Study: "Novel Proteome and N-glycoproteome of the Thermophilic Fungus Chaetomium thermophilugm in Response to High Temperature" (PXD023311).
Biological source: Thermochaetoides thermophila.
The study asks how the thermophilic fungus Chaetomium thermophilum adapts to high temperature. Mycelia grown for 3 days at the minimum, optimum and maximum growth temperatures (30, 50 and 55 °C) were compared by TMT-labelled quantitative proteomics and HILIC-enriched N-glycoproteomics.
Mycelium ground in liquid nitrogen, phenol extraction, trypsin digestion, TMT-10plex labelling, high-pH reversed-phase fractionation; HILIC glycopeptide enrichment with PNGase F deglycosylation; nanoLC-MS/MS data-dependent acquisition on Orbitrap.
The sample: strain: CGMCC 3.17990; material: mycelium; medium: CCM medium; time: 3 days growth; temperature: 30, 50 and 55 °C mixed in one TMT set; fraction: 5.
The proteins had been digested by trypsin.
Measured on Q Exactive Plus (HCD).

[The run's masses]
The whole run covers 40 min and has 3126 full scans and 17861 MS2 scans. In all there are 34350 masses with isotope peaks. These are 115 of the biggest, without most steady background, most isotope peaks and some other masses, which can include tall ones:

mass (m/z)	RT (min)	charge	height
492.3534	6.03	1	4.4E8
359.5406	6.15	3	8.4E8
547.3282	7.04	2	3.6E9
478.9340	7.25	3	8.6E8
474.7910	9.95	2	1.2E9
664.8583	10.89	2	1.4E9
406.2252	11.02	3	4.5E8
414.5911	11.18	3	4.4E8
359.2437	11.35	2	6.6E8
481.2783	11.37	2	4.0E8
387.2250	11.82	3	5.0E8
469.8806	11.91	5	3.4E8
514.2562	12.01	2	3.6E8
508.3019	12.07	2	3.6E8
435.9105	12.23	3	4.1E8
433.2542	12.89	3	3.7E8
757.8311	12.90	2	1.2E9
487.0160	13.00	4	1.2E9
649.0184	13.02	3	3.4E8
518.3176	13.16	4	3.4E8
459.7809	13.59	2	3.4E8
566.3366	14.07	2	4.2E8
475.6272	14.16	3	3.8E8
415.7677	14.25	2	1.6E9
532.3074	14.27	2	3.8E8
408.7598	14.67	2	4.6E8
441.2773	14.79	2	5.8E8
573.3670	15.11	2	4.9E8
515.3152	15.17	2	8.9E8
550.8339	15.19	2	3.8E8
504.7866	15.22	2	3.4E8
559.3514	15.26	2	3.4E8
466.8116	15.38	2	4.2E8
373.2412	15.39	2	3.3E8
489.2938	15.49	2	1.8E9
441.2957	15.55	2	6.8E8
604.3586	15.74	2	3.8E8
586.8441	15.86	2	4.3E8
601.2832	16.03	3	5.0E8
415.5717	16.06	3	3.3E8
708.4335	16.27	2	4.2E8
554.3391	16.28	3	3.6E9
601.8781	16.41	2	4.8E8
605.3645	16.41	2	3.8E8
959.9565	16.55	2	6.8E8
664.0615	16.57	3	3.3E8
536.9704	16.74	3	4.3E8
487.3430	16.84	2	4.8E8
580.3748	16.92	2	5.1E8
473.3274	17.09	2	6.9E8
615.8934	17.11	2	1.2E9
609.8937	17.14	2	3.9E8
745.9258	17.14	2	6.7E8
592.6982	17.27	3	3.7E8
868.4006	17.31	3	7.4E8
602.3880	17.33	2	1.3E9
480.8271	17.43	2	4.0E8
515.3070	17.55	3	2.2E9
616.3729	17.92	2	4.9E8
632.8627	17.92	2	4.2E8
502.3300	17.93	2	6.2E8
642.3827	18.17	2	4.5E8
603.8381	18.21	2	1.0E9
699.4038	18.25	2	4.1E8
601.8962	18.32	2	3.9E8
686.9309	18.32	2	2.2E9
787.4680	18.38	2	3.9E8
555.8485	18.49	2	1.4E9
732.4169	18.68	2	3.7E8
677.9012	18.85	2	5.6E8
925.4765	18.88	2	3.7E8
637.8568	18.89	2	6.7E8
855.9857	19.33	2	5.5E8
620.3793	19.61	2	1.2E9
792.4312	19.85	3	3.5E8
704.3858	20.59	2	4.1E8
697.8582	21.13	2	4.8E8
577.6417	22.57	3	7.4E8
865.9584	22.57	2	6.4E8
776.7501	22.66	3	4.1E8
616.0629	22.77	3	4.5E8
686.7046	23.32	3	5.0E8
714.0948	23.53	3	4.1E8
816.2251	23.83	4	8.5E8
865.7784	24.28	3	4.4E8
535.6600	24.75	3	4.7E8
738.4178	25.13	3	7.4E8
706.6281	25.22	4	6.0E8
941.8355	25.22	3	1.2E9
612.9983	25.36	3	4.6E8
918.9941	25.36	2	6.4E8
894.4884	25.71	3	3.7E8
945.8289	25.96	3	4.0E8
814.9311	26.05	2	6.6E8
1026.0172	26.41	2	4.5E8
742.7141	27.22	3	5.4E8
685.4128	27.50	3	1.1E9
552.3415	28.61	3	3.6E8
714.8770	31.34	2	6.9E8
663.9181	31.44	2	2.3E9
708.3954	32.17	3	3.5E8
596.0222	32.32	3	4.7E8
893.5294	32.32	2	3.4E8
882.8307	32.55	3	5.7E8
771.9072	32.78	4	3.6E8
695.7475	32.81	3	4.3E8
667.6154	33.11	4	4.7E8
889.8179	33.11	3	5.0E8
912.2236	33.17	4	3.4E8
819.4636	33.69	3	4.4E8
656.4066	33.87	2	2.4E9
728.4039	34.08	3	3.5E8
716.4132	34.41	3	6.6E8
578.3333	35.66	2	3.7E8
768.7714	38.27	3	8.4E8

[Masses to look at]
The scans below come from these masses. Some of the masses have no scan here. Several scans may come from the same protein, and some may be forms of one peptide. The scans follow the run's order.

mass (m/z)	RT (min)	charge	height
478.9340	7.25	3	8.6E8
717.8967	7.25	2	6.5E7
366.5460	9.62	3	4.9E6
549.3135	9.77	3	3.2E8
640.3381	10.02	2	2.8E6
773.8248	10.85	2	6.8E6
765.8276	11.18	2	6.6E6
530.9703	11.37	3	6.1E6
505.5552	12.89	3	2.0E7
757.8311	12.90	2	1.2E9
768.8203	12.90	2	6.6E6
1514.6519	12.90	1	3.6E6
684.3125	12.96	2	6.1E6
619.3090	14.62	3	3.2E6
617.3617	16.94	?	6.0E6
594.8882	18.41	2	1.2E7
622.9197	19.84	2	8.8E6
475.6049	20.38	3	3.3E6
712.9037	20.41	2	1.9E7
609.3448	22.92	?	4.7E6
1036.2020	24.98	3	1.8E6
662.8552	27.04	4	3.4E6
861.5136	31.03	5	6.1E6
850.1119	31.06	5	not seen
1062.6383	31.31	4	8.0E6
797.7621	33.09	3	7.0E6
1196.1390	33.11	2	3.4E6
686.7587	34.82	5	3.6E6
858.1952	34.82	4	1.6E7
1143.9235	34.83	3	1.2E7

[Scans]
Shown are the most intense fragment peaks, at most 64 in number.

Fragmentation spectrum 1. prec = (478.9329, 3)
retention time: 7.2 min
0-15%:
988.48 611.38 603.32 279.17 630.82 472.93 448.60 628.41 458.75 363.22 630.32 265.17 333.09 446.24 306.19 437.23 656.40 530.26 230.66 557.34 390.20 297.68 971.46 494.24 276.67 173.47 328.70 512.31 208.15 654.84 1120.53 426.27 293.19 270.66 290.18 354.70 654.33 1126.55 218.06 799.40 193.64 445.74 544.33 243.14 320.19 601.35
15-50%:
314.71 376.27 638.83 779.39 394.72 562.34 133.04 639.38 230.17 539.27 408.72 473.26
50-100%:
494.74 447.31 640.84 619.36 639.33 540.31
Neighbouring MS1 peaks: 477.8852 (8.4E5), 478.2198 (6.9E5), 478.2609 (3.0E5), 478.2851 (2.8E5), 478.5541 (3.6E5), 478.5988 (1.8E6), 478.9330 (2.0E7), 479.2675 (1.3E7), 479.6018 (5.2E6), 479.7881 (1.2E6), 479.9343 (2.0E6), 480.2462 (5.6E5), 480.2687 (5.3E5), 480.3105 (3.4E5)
Plausible peptides:
- (+229.16)-RGNVC(+57.02)GDAK(+229.16) (very high)
What each peak is: imm(C(cam)) (133.04), b1(2+) (193.64), internal C(+57.02)G (218.06), tag ion (230.17), b3-NH3(2+) (270.66), b3(2+) (279.17), b4-NH3(2+) (320.19), b4(2+) (328.70), internal C(+57.02)GD (333.09), y1 (376.27), y5(2+) (390.20), b5(2+) (408.72), b2-NH3 (426.27), b6(2+) (437.23), y2 (447.31), parent-H2O(3+) (472.93), parent-NH3(3+) (473.26), b7(2+) (494.74), b8(2+) (530.26), b3-NH3 (540.31), y3-H2O (544.33), b3 (557.34), y3 (562.34), y4-H2O (601.35), y4 (619.36), a4 (628.41), b4-NH3 (639.38), b4 (656.40), y5 (779.39), b5-NH3 (799.40), b7-NH3 (971.46), b7 (988.48)

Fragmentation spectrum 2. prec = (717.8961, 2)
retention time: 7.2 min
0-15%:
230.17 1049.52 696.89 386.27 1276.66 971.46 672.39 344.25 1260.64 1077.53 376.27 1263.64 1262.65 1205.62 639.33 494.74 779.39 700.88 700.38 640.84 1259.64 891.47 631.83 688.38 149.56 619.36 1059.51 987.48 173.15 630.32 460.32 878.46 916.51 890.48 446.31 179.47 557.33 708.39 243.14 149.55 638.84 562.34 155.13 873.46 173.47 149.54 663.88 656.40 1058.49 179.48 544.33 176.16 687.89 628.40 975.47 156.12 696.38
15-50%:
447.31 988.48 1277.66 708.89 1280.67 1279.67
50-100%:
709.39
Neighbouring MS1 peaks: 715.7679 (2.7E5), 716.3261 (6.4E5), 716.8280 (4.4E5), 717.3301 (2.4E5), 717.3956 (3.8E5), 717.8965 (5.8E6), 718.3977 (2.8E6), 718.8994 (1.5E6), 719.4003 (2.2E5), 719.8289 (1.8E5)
Same neutral mass as scan 1, in a different charge state and at about the same time. Shared peaks include that scan's b4, b7, b7(2+), y1, y2, y3, y4 and y5.
Plausible peptides:
- (+229.16)-RGNVC(+57.02)GDAK(+229.16) (very high)
What each peak is: tag ion (230.17), y1 (376.27), b1 (386.27), y2 (447.31), b7(2+) (494.74), y3-H2O (544.33), b3 (557.33), y3 (562.34), y4 (619.36), a4 (628.40), b4 (656.40), parent-H2O(2+) (708.89), parent-NH3(2+) (709.39), y5 (779.39), b6 (873.46), y6 (878.46), b7-NH3 (971.46), y7-NH3 (975.47), b7 (988.48), y8 (1049.52), b8 (1059.51)

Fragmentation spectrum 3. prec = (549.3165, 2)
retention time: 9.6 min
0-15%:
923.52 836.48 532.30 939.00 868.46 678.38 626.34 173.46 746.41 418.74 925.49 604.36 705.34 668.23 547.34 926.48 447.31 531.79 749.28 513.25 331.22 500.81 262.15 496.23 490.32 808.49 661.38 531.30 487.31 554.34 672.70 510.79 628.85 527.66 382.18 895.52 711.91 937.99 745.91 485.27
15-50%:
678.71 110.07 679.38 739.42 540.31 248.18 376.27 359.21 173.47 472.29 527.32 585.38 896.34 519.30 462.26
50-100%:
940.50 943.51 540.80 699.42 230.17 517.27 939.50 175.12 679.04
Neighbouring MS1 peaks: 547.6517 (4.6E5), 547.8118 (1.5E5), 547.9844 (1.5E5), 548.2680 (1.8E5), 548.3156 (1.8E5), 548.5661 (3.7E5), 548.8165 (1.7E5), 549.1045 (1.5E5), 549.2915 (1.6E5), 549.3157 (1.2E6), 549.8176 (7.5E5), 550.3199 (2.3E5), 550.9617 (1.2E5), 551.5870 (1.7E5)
Plausible peptides:
- (+229.16)-ELLNHSR (very high)
What each peak is: imm(H) (110.07), y1 (175.12), tag ion (230.17), y2 (262.15), a1 (331.22), b1 (359.21), y3-NH3 (382.18), b5(2+) (418.74), b6(2+) (462.26), b2 (472.29), y4-NH3 (496.23), y4 (513.25), parent-H2O(2+) (540.31), parent-NH3(2+) (540.80), b3 (585.38), y5 (626.34), b4 (699.42), y6 (739.42), a5 (808.49), b5 (836.48), a6 (895.52), b6 (923.52)

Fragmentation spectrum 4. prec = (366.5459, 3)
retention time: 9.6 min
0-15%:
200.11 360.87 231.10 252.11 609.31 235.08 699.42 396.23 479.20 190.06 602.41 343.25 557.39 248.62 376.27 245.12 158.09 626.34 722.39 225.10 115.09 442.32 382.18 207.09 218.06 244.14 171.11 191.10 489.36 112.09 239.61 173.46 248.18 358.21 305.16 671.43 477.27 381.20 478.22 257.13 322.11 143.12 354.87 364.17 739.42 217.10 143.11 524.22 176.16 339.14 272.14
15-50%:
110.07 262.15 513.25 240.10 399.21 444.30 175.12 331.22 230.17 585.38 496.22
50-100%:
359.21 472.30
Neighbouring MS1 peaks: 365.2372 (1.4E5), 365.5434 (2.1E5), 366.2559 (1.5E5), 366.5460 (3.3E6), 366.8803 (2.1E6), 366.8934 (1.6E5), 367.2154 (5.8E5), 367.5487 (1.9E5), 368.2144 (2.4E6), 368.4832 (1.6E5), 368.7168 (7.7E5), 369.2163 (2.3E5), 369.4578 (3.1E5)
Same neutral mass as scan 3, in a different charge state and at about the same time. Shared peaks include scan 3's b2, b3, b4, y1, y2, y4, y5 and y6.
Plausible peptides:
- (+229.16)-ELLNHSR (very high)
What each peak is: imm(H) (110.07), imm(R-NH3) (112.09), y1-NH3 (158.09), y1 (175.12), y3-H2O(2+) (191.10), y3(2+) (200.11), internal HS-H2O (207.09), internal HS (225.10), tag ion (230.17), y2-H2O (244.14), y2-NH3 (245.12), y4-NH3(2+) (248.62), internal NH (252.11), y4(2+) (257.13), y2 (262.15), y5-NH3(2+) (305.16), a1 (331.22), internal NHS (339.14), b1 (359.21), parent-NH3(3+) (360.87), y3-H2O (381.20), y3-NH3 (382.18), y3 (399.21), a2 (444.30), b2 (472.30), y4-NH3 (496.22), y4 (513.25), a3 (557.39), b3 (585.38), y5-NH3 (609.31), y5 (626.34), a4 (671.43), b4 (699.42), y6-NH3 (722.39), y6 (739.42)

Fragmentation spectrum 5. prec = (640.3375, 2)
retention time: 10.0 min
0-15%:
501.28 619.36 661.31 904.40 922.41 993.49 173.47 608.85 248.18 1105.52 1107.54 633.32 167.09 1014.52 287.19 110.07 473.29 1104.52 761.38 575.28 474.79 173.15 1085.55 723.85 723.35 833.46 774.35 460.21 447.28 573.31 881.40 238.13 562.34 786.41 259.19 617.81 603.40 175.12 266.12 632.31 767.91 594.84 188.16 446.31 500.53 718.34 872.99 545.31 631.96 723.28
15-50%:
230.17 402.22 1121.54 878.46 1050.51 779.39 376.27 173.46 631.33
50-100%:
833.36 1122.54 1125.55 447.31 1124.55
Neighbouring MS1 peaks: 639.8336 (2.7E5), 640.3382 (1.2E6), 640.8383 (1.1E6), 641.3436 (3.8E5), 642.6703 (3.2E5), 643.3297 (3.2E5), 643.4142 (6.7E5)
Against scan 1, the neutral mass is about 155.12 Da lighter. The peaks in common include that scan's y1, y2, y3, y4 and y5. Moved by the same mass: scan 1's b3 to 402.22 (b2 here), b4 to 501.28 (b3 here), b7 to 833.36 (b6 here).
Plausible peptides:
- (+229.16)-GN(+0.98)VC(+57.02)GDAK(+229.16) (very high)
What each peak is: tag ion (230.17), a1 (259.19), b1 (287.19), y1 (376.27), b2 (402.22), y2 (447.31), a3 (473.29), b3 (501.28), y3-NH3 (545.31), y3 (562.34), y4 (619.36), parent-H2O(2+) (631.33), a4 (633.32), b4 (661.31), b5 (718.34), y5-H2O (761.38), y5 (779.39), b6 (833.36), y6 (878.46), b7 (904.40), y7 (993.49)

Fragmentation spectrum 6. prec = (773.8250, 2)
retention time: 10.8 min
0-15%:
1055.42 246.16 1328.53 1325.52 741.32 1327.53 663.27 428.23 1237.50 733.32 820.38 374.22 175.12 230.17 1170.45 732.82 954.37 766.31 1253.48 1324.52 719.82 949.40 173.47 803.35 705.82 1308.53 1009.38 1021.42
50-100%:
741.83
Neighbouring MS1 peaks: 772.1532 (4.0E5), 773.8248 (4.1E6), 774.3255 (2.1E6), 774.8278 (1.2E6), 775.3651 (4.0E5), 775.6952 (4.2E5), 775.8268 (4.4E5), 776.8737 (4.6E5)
Plausible peptides:
- (+229.16)-M(+15.99)DTC(+57.02)NW(+31.99)SEAR (low)
What each peak is: y1 (175.12), tag ion (230.17), y2 (246.16), b2-CH4SO (428.23), y5-NH3 (663.27), parent-CH4SO(2+) (741.83), b5-CH4SO (803.35), y7 (954.37), b6-CH4SO (1021.42), y8 (1055.42), y9 (1170.45), b8-CH4SO (1237.50), b9-CH4SO (1308.53)

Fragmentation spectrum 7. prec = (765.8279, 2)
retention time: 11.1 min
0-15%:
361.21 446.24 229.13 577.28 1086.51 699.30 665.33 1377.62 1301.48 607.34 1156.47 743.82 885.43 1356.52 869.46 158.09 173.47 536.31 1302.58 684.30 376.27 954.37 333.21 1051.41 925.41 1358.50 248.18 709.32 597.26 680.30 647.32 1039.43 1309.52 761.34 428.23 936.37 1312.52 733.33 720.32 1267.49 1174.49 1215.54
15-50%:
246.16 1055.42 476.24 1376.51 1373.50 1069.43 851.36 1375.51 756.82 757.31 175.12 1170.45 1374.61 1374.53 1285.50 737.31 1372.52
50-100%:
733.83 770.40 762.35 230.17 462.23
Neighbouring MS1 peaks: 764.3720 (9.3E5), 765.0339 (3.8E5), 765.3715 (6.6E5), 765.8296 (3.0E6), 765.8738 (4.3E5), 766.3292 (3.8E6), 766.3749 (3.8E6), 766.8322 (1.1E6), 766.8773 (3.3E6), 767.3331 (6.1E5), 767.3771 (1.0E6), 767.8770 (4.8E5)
Plausible peptides:
- (+229.16)-MDTC(+57.02)NW(+31.99)SEAR (high)
What each peak is: y1-NH3 (158.09), y1 (175.12), y2-NH3 (229.13), tag ion (230.17), y2 (246.16), a1 (333.21), b1 (361.21), y4 (462.23), b2 (476.24), b3 (577.28), y5 (680.30), a4 (709.32), b4 (737.31), parent-H2O(2+) (756.82), parent-NH3(2+) (757.31), b5 (851.36), y7-H2O (936.37), y7 (954.37), b6-H2O (1051.41), y8 (1055.42), b6 (1069.43), b7 (1156.47), y9 (1170.45), b8-H2O (1267.49), b8 (1285.50)

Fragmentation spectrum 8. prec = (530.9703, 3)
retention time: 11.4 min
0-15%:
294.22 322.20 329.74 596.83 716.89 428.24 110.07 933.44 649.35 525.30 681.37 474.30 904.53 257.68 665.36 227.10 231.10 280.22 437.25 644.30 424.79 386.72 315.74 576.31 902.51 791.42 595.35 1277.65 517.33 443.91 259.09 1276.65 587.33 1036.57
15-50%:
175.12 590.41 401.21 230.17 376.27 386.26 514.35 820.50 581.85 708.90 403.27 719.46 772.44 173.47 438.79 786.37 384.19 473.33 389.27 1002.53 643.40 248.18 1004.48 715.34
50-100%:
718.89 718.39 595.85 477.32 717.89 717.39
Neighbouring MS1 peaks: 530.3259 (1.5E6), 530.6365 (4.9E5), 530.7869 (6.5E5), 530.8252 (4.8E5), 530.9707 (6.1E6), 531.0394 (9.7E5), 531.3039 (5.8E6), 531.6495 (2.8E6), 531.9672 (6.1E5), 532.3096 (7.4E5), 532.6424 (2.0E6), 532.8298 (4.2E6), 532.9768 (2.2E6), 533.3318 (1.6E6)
Plausible peptides:
- (+229.16)-K(+229.16)AFAANEPER (very high)
What each peak is: y1 (175.12), tag ion (230.17), b1(2+) (294.22), b2(2+) (329.74), y3-NH3 (384.19), y3 (401.21), b3(2+) (403.27), b4(2+) (438.79), b5(2+) (474.30), parent-NH3(3+) (525.30), b7-NH3(2+) (587.33), b7(2+) (595.85), y5 (644.30), b9(2+) (708.90), y6 (715.34), y7 (786.37), y8 (933.44), y9 (1004.48)

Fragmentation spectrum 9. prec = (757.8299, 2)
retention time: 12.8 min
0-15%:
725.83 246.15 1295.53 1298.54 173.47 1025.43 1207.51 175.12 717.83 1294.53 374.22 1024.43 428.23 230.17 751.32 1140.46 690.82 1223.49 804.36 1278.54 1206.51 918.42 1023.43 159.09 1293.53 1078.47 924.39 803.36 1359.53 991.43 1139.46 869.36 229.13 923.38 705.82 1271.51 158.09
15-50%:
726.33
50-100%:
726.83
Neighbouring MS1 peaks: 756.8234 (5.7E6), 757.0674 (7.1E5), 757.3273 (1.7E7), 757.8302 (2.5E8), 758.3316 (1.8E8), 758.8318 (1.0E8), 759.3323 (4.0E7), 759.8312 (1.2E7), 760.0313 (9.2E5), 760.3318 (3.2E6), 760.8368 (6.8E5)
Compared with scan 7, the neutral mass is about 16.00 Da lighter. Shared peaks include that scan's y1 and y2. Shifted by that mass: that scan's b7 to 1140.46.
Plausible peptides:
- (+229.16)-M(+15.99)DTC(+57.02)NWSEAR (high)
What each peak is: y1-NH3 (158.09), imm(W) (159.09), y1 (175.12), y2-NH3 (229.13), tag ion (230.17), y2 (246.15), b2-CH4SO (428.23), parent-CH4SO(2+) (725.83), parent-CH4SO(2+) iso1 (726.33), b5-CH4SO (803.36), y8 (1023.43), b7 (1140.46)

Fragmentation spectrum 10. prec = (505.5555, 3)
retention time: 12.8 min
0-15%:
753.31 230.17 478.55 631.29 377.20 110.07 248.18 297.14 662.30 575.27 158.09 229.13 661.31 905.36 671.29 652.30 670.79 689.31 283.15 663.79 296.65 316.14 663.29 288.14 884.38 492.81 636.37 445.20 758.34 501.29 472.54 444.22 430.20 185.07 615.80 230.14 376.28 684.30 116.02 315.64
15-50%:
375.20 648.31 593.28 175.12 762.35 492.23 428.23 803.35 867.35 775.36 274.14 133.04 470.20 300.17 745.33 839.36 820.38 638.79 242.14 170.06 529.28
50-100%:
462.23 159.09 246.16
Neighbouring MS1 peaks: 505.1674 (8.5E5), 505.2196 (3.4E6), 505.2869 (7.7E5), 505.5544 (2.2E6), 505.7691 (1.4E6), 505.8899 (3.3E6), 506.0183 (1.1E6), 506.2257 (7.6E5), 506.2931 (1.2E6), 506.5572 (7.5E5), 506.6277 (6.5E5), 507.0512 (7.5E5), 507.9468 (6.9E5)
Relative to scan 7, this peptide measures about 16.00 Da lighter. Recurring here: that scan's y1, y2 and y4.
Plausible peptides:
- (+229.16)-M(+15.99)DTC(+57.02)NWSEAR (very high)
What each peak is: imm(C(cam)) (133.04), y1-NH3 (158.09), imm(W) (159.09), y1 (175.12), y2-NH3 (229.13), tag ion (230.17), y2 (246.16), y5-NH3(2+) (316.14), y3 (375.20), b1 (377.20), b2-CH4SO (428.23), y4-H2O (444.22), y4-NH3 (445.20), y4 (462.23), b2 (492.23), b3-CH4SO (529.28), b3-H2O (575.27), b3 (593.28), y5 (648.31), b4-CH4SO (689.31), y6-NH3 (745.33), b4 (753.31), y6 (762.35), b5-CH4SO (803.35), a5 (839.36), b5 (867.35), y7-NH3 (905.36)

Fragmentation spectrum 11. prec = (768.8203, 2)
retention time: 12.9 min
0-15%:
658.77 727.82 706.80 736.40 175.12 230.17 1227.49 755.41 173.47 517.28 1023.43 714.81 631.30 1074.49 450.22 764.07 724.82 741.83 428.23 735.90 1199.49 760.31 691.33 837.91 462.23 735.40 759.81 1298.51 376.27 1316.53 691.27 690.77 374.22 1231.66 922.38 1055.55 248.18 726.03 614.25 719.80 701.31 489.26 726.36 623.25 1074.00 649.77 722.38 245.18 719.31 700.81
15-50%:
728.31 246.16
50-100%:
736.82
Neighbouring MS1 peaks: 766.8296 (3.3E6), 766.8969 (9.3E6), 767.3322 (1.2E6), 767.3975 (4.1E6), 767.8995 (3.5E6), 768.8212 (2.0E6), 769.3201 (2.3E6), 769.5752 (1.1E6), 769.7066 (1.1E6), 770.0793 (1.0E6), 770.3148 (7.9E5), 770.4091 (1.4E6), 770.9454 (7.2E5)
Plausible peptides:
- (+229.16)-M(+15.99)DTC(+57.02)NWSEAR plus a sodium ion in place of a proton (+21.982 Da), site not determined (low)
What each peak is: y1 (175.12), tag ion (230.17), y2 (246.16), b2-CH4SO (450.22), y4 (462.23), parent-CH4SO(2+) (736.82), parent-H2O(2+) (759.81), parent-NH3(2+) (760.31), y7 (922.38), y8 (1023.43), b8-CH4SO (1227.49)

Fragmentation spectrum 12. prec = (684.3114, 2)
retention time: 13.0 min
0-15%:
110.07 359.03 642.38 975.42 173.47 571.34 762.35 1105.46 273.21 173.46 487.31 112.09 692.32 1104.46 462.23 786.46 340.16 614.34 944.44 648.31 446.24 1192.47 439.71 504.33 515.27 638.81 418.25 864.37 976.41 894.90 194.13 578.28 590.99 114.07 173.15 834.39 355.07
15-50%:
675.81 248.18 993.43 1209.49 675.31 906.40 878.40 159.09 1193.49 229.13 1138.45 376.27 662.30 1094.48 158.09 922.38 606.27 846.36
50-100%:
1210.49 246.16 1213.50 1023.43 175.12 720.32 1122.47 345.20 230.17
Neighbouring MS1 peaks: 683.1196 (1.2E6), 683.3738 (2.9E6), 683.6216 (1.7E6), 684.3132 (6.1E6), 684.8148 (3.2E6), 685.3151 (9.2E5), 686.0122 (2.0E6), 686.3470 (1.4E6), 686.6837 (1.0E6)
Compared with scan 10, this peptide measures about 147.04 Da lighter. The peaks in common include scan 10's y1, y2, y4, y5 and y6. Shifted by that mass: scan 10's b2 to 345.20 (b1 here), b3 to 446.24 (b2 here), b4 to 606.27 (b3 here), b5 to 720.32 (b4 here).
Plausible peptides:
- (+229.16)-DTC(+57.02)NWSEAR (very high)
What each peak is: imm(R-NH3) (112.09), y1-NH3 (158.09), imm(W) (159.09), y1 (175.12), y2-NH3 (229.13), tag ion (230.17), y2 (246.16), b1 (345.20), a2 (418.25), b2 (446.24), y4 (462.23), a3 (578.28), b3 (606.27), y5 (648.31), parent-H2O(2+) (675.31), parent-H2O(2+) iso1 (675.81), a4 (692.32), b4 (720.32), y6 (762.35), a5 (878.40), b5 (906.40), y7 (922.38), b6-H2O (975.42), b6-NH3 (976.41), b6 (993.43), y8 (1023.43), a7 (1094.48), b7-H2O (1104.46), b7-H2O iso1 (1105.46), b7 (1122.47)

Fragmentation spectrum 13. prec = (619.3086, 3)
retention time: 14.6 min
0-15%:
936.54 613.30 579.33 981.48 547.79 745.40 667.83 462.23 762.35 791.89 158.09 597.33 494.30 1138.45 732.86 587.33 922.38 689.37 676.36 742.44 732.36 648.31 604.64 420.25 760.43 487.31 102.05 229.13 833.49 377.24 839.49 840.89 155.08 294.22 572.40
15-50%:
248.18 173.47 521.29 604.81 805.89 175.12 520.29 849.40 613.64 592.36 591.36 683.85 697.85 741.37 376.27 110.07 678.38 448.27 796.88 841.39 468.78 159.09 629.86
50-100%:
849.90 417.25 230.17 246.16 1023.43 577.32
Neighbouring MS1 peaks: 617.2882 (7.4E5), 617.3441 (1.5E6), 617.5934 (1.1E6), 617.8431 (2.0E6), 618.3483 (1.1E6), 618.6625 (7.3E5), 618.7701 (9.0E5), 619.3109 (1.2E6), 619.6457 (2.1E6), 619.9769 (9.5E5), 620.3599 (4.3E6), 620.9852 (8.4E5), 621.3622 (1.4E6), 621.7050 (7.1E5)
Relative to scan 12, the neutral mass is about 488.30 Da heavier. The peaks in common include that scan's y1, y2, y4, y5, y6, y7 and y8. Shifted by that mass: scan 12's b1 to 833.49 (b3 here).
Plausible peptides:
- (+229.16)-K(+229.16)MDTC(+57.02)NWSEAR (very high)
What each peak is: imm(E) (102.05), y1-NH3 (158.09), imm(W) (159.09), y1 (175.12), y2-NH3 (229.13), tag ion (230.17), y2 (246.16), b1(2+) (294.22), b3(2+) (417.25), y4 (462.23), b5(2+) (547.79), b6(2+) (604.81), parent-H2O(3+) (613.30), parent-NH3(3+) (613.64), y5 (648.31), b7(2+) (697.85), b8-H2O(2+) (732.36), b8-NH3(2+) (732.86), b8(2+) (741.37), y6 (762.35), b9-H2O(2+) (796.88), b9(2+) (805.89), b3 (833.49), y7 (922.38), y8 (1023.43), y9 (1138.45)

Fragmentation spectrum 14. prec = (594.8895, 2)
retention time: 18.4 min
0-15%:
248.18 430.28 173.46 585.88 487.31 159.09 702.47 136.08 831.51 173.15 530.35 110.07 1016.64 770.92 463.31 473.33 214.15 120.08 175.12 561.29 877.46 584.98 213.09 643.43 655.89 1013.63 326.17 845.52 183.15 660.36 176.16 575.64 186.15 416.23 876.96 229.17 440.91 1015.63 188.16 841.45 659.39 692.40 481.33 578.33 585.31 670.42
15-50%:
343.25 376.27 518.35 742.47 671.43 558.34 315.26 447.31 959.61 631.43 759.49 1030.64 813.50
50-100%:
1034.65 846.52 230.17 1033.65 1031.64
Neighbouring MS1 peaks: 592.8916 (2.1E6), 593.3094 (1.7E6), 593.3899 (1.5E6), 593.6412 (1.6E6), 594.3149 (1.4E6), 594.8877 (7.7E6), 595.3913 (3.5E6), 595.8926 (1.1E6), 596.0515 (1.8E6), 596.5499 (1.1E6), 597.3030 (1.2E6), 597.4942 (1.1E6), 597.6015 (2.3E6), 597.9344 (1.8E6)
Plausible peptides:
- (+229.16)-ISGALAAK(+229.16) (very high)
What each peak is: tag ion (230.17), a1 (315.26), b1 (343.25), y1 (376.27), b2 (430.28), y2 (447.31), b3 (487.31), y3 (518.35), a4 (530.35), b4 (558.34), parent-H2O(2+) (585.88), y4 (631.43), a5 (643.43), b5 (671.43), y5 (702.47), b6 (742.47), y6 (759.49), b7 (813.50), y7 (846.52)

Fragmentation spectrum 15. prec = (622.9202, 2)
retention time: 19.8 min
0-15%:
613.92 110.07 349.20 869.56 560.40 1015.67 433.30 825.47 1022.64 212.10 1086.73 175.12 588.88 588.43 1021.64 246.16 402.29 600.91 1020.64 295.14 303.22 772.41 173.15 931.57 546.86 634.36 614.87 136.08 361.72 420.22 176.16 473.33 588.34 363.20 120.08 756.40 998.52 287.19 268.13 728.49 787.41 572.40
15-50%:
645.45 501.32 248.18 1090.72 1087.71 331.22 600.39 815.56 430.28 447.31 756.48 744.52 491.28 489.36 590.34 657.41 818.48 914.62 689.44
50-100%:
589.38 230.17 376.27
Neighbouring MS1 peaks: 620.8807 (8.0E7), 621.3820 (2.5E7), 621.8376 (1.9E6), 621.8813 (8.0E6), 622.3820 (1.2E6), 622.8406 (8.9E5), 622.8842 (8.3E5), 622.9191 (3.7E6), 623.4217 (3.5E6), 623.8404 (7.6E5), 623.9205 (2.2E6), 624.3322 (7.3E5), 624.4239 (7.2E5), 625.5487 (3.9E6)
Plausible peptides:
- (+229.16)-TVAVGVIK(+229.16) (very high)
What each peak is: tag ion (230.17), a1 (303.22), b1 (331.22), y1 (376.27), a2 (402.29), b2 (430.28), a3 (473.33), y2 (489.36), b3 (501.32), a4 (572.40), y3 (588.43), b4 (600.39), parent-H2O(2+) (613.92), y4 (645.45), b5 (657.41), a6 (728.49), y5 (744.52), b6 (756.48), y6 (815.56), b7 (869.56), y7 (914.62)

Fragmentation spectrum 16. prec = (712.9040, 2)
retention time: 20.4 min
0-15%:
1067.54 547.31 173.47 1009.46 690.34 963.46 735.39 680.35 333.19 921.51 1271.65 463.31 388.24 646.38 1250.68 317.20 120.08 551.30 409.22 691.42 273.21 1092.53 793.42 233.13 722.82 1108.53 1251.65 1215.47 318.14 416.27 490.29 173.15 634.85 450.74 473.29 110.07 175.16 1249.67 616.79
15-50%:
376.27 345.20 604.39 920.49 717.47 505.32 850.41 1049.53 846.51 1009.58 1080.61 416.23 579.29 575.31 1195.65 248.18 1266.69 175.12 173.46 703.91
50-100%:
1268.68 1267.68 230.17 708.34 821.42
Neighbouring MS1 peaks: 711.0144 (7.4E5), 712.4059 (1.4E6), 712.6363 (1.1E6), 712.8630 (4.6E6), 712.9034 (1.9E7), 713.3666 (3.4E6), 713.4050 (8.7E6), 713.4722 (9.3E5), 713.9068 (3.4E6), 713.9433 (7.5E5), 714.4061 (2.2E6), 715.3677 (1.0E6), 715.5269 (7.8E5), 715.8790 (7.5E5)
Plausible peptides:
- (+229.16)-DAYEIVEK(+229.16) (very high)
What each peak is: tag ion (230.17), a1 (317.20), b1 (345.20), y1 (376.27), a2 (388.24), b2 (416.23), y2 (505.32), a3 (551.30), b3 (579.29), y3 (604.39), a4 (680.35), b4 (708.34), y4 (717.47), a5 (793.42), b5 (821.42), y5 (846.51), b6 (920.49), y6 (1009.58), b7 (1049.53), y7 (1080.61)
Another precursor seems to contribute: (+229.16)-SVGFDDIESAR, charge 2, m/z 712.86; its peaks: y1 (175.12), y3 (333.19), b2 (416.27), b3 (473.29), y5 (575.31), y6 (690.34), b5 (735.39), b6 (850.41), y9 (1009.46), b8 (1092.53), y10 (1108.53)

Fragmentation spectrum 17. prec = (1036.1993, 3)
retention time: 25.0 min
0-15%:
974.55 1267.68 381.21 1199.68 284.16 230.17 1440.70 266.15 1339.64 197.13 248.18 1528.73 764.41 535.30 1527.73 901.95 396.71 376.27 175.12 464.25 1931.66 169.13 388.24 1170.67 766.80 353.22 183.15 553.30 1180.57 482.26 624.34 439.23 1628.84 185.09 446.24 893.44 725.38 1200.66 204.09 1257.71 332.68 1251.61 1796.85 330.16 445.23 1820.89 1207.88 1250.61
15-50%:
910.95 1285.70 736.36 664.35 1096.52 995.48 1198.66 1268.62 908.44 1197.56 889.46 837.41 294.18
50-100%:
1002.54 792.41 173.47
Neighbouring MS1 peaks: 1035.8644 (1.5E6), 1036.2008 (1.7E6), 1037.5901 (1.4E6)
Plausible peptides:
- (+229.16)-SAFEQPLPVSPPVSTAATTSATPAEYTR via the M+1 peak (very high)
What each peak is: internal PV-CO (169.13), y1 (175.12), internal SP (185.09), internal PV (197.13), tag ion (230.17), internal PVS-H2O (266.15), internal PVS (284.16), internal PPV (294.18), internal PVSP (381.21), b2 (388.24), y3 (439.23), internal PPVST (482.26), b3 (535.30), internal PPVSTA (553.30), b4 (664.35), y6 (736.36), a5 (764.41), b5 (792.41), y7 (837.41), b6 (889.46), y18-H2O(2+) (901.95), y8 (908.44), y18(2+) (910.95), a7 (974.55), y9 (995.48), b7 (1002.54), y10 (1096.52), a9 (1170.67), y11 (1197.56), b9 (1198.66), a10 (1257.71), b10-H2O (1267.68), y12 (1268.62), b10 (1285.70), y13 (1339.64), y14 (1440.70), y15 (1527.73), y15 iso1 (1528.73), y18 (1820.89)

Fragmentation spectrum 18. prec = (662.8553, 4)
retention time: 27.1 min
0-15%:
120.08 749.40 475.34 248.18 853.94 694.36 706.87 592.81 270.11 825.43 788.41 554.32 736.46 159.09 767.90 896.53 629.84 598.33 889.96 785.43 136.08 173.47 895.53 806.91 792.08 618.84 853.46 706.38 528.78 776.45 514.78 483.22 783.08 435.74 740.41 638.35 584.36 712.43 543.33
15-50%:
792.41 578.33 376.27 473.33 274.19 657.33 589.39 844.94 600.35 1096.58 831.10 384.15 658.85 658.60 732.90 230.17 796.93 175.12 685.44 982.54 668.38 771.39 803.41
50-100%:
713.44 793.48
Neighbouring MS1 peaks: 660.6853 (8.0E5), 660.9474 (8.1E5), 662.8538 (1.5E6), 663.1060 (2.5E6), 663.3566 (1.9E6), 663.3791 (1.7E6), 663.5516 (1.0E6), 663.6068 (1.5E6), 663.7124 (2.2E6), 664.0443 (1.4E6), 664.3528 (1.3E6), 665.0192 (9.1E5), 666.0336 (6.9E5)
Plausible peptides:
- (+229.16)-RPLNC(+57.02)WQEVEAFK(+229.16)EEVR (very high)
What each peak is: imm(F) (120.08), imm(W) (159.09), y1 (175.12), tag ion (230.17), y2 (274.19), b5(2+) (435.74), b6(2+) (528.78), y7(2+) (554.32), b7(2+) (592.81), y8(2+) (618.84), b8(2+) (657.33), parent-NH3(4+) (658.60), parent-NH3(4+) iso1 (658.85), y9(2+) (668.38), b13(3+) (706.38), b9(2+) (706.87), y10(2+) (732.90), b14(3+) (749.40), b10(2+) (771.39), y11-NH3(2+) (788.41), b15(3+) (792.41), y11(2+) (796.93), b11(2+) (806.91), b16(3+) (825.43), b5-NH3 (853.46), y12(2+) (889.96)

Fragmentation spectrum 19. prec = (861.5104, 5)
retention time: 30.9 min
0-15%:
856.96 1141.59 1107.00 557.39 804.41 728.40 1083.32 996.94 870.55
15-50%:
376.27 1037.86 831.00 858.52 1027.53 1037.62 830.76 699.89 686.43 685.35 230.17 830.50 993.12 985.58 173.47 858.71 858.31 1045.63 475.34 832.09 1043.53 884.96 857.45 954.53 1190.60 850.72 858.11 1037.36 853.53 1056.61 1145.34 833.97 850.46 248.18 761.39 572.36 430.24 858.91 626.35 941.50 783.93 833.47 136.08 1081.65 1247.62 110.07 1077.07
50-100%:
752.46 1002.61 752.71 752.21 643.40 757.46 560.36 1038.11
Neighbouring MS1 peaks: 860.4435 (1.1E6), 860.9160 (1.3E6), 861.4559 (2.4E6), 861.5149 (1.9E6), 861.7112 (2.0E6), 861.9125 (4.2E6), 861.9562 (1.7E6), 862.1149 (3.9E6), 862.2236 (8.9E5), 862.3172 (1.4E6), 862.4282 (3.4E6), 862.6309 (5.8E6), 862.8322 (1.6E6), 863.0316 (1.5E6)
Plausible peptides:
- (+229.16)-TLLEAIDAIEPPK(+229.16)RPTDK(+229.16)PLRLPLQD(+57.02)VYK(+229.16) (very low)
What each peak is: imm(Y) (136.08), tag ion (230.17), y1 (376.27), b3 (557.39), b4 (686.43), b5 (757.46), parent-NH3(5+) (858.11), parent-NH3(5+) iso1 (858.31), parent-NH3(5+) iso2 (858.52), parent-NH3(5+) iso3 (858.71), b6 (870.55), b7 (985.58), y12(2+) (993.12), y19(3+) (1002.61), y20(3+) (1045.63), b8 (1056.61), y21(3+) (1083.32), y22(3+) (1107.00), y23(3+) (1145.34)

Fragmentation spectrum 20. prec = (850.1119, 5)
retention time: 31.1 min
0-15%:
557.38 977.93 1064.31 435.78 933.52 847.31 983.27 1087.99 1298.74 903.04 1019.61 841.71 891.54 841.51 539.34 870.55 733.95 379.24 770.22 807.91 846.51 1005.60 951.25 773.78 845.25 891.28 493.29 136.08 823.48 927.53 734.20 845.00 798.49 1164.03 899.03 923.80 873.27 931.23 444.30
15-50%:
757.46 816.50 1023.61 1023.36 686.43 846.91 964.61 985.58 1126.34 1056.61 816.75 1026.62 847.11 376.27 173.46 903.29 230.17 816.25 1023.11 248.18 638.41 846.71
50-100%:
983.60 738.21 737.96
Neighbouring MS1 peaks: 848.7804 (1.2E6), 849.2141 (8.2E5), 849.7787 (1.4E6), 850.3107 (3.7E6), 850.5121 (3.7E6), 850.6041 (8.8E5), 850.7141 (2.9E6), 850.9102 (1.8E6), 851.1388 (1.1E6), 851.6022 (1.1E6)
Plausible peptides:
- (+229.16)-TLLEAIDAIEPPK(+229.16)RPTDK(+229.16)PLRLPLQDVYK(+229.16) (very high)
What each peak is: imm(Y) (136.08), tag ion (230.17), y1 (376.27), b2 (444.30), y2 (539.34), b3 (557.38), y3 (638.41), b4 (686.43), b5 (757.46), b17(3+) (773.78), parent-H2O(5+) (846.51), parent-NH3(5+) (846.71), parent-NH3(5+) iso1 (846.91), parent-NH3(5+) iso2 (847.11), parent-NH3(5+) iso3 (847.31), b6 (870.55), y18(3+) (951.25), y12(2+) (964.61), y19(3+) (983.60), b7 (985.58), y20(3+) (1026.62), b8 (1056.61), y21(3+) (1064.31), y22(3+) (1087.99), y23(3+) (1126.34), y24(3+) (1164.03), b10 (1298.74)

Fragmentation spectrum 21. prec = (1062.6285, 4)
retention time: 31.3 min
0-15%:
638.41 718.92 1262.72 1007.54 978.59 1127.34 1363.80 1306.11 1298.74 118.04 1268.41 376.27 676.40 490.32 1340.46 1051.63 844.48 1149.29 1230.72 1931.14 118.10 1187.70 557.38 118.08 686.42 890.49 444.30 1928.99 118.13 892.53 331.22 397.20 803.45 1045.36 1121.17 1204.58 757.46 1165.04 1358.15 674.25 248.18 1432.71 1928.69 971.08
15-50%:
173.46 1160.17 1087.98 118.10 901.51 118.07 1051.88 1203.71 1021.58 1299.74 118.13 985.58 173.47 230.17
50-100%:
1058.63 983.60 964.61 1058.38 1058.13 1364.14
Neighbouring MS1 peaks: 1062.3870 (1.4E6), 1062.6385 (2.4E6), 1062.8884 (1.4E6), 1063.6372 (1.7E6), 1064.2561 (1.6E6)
Plausible peptides:
- (+229.16)-TLLEAIDAIEPPK(+229.16)RPTDK(+229.16)PLRLPLQDVYK(+229.16) via the M+1 peak (high)
What each peak is: tag ion (230.17), b1 (331.22), y1 (376.27), b2 (444.30), b3 (557.38), y3 (638.41), b4 (686.42), b5 (757.46), y12(2+) (964.61), y19(3+) (983.60), b7 (985.58), parent-NH3(4+) (1058.13), parent-NH3(4+) iso1 (1058.38), parent-NH3(4+) iso2 (1058.63), y22(3+) (1087.98), y15(2+) (1121.17), b17(2+) (1160.17), y25(3+) (1187.70), b26(3+) (1203.71), y26(3+) (1230.72), y27(3+) (1268.41), b10 (1298.74), b10 iso1 (1299.74), y28(3+) (1306.11)

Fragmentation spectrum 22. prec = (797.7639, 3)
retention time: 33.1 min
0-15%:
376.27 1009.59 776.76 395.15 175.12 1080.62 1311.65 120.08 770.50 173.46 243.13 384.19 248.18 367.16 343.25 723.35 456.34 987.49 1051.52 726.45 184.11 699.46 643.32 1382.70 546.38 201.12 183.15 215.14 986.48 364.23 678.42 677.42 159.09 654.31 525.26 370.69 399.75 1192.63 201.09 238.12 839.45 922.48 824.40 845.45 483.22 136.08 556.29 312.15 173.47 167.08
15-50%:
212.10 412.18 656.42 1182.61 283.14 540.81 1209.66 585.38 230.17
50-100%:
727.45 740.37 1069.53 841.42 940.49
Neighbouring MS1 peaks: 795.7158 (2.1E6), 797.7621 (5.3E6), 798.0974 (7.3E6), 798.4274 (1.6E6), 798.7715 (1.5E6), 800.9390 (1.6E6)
Plausible peptides:
- (+229.16)-LLEAAAPNAEIEVTPSSFFR (very high)
What each peak is: imm(F) (120.08), y1 (175.12), internal PN-CO (184.11), internal EA (201.09), internal VT (201.12), internal PN (212.10), internal LE-CO (215.14), tag ion (230.17), internal LE (243.13), internal APN (283.14), b1 (343.25), y6(2+) (370.69), internal PNAE (412.18), b2 (456.34), internal PNAEI (525.26), y4 (556.29), b3 (585.38), y5 (643.32), internal PNAEIE (654.31), b4 (656.42), a5 (699.46), y6-NH3 (723.35), b5 (727.45), y6 (740.37), y7-NH3 (824.40), y7 (841.42), y8-H2O (922.48), y8 (940.49), b8 (1009.59), y9-H2O (1051.52), y9 (1069.53), b9 (1080.62), y10 (1182.61), b10-NH3 (1192.63), b10 (1209.66), y11 (1311.65), y12 (1382.70)

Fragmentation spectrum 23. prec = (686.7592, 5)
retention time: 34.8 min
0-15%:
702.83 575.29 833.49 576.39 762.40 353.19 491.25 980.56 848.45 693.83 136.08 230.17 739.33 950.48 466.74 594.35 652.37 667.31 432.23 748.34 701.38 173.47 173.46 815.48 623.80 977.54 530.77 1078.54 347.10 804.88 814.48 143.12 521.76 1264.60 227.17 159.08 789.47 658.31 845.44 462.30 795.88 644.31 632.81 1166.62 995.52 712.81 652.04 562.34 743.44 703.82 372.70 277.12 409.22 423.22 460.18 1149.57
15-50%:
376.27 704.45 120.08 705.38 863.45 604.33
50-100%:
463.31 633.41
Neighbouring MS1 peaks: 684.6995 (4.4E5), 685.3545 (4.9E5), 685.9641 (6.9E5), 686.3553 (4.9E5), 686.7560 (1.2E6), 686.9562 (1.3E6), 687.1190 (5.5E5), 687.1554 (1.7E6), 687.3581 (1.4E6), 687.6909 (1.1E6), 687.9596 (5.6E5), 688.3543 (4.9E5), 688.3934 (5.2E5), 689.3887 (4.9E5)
Plausible peptides:
- (+229.16)-NM(+15.99)ITGTSQADC(+57.02)AILIIASGTGEFEAGISK(+229.16) (very high)
What each peak is: imm(F) (120.08), internal TG (159.08), internal IL (227.17), tag ion (230.17), internal EF (277.12), internal ADC(+57.02) (347.10), y1 (376.27), internal DC(+57.02)AI (460.18), y2 (463.31), b2 (491.25), y3 (576.39), b3 (604.33), y4 (633.41), y5 (704.45), b4 (705.38), b5 (762.40), y6-H2O (815.48), y6 (833.49), b6-H2O (845.44), b6 (863.45), b7 (950.48), y7 (980.56), b8 (1078.54), b9 (1149.57), y9 (1166.62), b10 (1264.60)

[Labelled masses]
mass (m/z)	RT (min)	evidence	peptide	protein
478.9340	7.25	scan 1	(+229.16)-RGNVC(+57.02)GDAK(+229.16)	Elongation factor 1-alpha (G0S136)
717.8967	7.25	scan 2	(+229.16)-RGNVC(+57.02)GDAK(+229.16)	Elongation factor 1-alpha (G0S136)
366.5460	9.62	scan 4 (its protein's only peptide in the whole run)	(+229.16)-ELLNHSR	Enoyl CoA hydratase-like protein (G0SDQ2) (rests on one peptide)
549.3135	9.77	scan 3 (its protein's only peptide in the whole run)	(+229.16)-ELLNHSR	Enoyl CoA hydratase-like protein (G0SDQ2) (rests on one peptide)
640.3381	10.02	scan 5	(+229.16)-GN(+0.98)VC(+57.02)GDAK(+229.16)	Elongation factor 1-alpha (G0S136)
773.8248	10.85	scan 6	(+229.16)-M(+15.99)DTC(+57.02)NW(+31.99)SEAR (only a guess)	Elongation factor 1-alpha (G0S136), if the peptide is right
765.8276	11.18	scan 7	(+229.16)-MDTC(+57.02)NW(+31.99)SEAR	Elongation factor 1-alpha (G0S136)
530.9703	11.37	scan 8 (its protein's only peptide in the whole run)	(+229.16)-K(+229.16)AFAANEPER	Putative mitochondrial 40s ribosomal protein (G0S1T8) (rests on one peptide)
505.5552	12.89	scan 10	(+229.16)-M(+15.99)DTC(+57.02)NWSEAR	Elongation factor 1-alpha (G0S136)
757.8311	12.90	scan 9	(+229.16)-M(+15.99)DTC(+57.02)NWSEAR	Elongation factor 1-alpha (G0S136)
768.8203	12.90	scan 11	(+229.16)-M(+15.99)DTC(+57.02)NWSEAR, carrying a sodium ion in place of a proton (+21.982 Da) at an undetermined site (only a guess)	Elongation factor 1-alpha (G0S136), if the peptide is right
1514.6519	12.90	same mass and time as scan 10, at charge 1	(+229.16)-M(+15.99)DTC(+57.02)NWSEAR	Elongation factor 1-alpha (G0S136)
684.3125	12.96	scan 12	(+229.16)-DTC(+57.02)NWSEAR	Elongation factor 1-alpha (G0S136)
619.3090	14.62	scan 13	(+229.16)-K(+229.16)MDTC(+57.02)NWSEAR	Elongation factor 1-alpha (G0S136)
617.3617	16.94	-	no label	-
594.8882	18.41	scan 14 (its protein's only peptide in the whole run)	(+229.16)-ISGALAAK(+229.16)	Dihydroxyacetone kinase-like protein (G0SFA4) (rests on one peptide)
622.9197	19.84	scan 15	(+229.16)-TVAVGVIK(+229.16)	Elongation factor 1-alpha (G0S136)
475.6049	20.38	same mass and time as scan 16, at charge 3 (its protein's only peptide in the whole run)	(+229.16)-DAYEIVEK(+229.16)	Carbonic anhydrase (G0SH88) (rests on one peptide)
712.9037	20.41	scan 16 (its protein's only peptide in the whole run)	(+229.16)-DAYEIVEK(+229.16)	Carbonic anhydrase (G0SH88) (rests on one peptide)
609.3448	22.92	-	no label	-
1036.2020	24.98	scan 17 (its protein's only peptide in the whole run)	(+229.16)-SAFEQPLPVSPPVSTAATTSATPAEYTR via the M+1 peak	Uncharacterized protein (G0S8W0) (rests on one peptide)
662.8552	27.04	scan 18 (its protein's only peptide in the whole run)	(+229.16)-RPLNC(+57.02)WQEVEAFK(+229.16)EEVR	MICOS complex subunit mic19 (G0S140) (rests on one peptide)
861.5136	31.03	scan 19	(+229.16)-TLLEAIDAIEPPK(+229.16)RPTDK(+229.16)PLRLPLQD(+57.02)VYK(+229.16) (only a guess)	Elongation factor 1-alpha (G0S136), if the peptide is right
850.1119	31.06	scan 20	(+229.16)-TLLEAIDAIEPPK(+229.16)RPTDK(+229.16)PLRLPLQDVYK(+229.16)	Elongation factor 1-alpha (G0S136)
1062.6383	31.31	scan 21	(+229.16)-TLLEAIDAIEPPK(+229.16)RPTDK(+229.16)PLRLPLQDVYK(+229.16) via the M+1 peak	Elongation factor 1-alpha (G0S136)
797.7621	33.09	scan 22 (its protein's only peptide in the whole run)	(+229.16)-LLEAAAPNAEIEVTPSSFFR	NDC1 (rests on one peptide)
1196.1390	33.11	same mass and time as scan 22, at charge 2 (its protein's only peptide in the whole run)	(+229.16)-LLEAAAPNAEIEVTPSSFFR	NDC1 (rests on one peptide)
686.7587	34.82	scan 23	(+229.16)-NM(+15.99)ITGTSQADC(+57.02)AILIIASGTGEFEAGISK(+229.16)	Elongation factor 1-alpha (G0S136)
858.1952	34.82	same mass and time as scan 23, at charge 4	(+229.16)-NM(+15.99)ITGTSQADC(+57.02)AILIIASGTGEFEAGISK(+229.16)	Elongation factor 1-alpha (G0S136)
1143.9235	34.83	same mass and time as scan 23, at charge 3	(+229.16)-NM(+15.99)ITGTSQADC(+57.02)AILIIASGTGEFEAGISK(+229.16)	Elongation factor 1-alpha (G0S136)

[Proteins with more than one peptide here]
- Scans 1, 2, 5, 7, 9, 10, 12, 13, 15, 20, 21 and 23: 8 peptides of Elongation factor 1-alpha (CTHT_0012210, G0S136, Chaetomium thermophilum). These scans cover residues 102-130, 155-165, 226-254, 321-329 and 431-438 of its 460 residues. Scans 6, 11 and 19 may belong here too.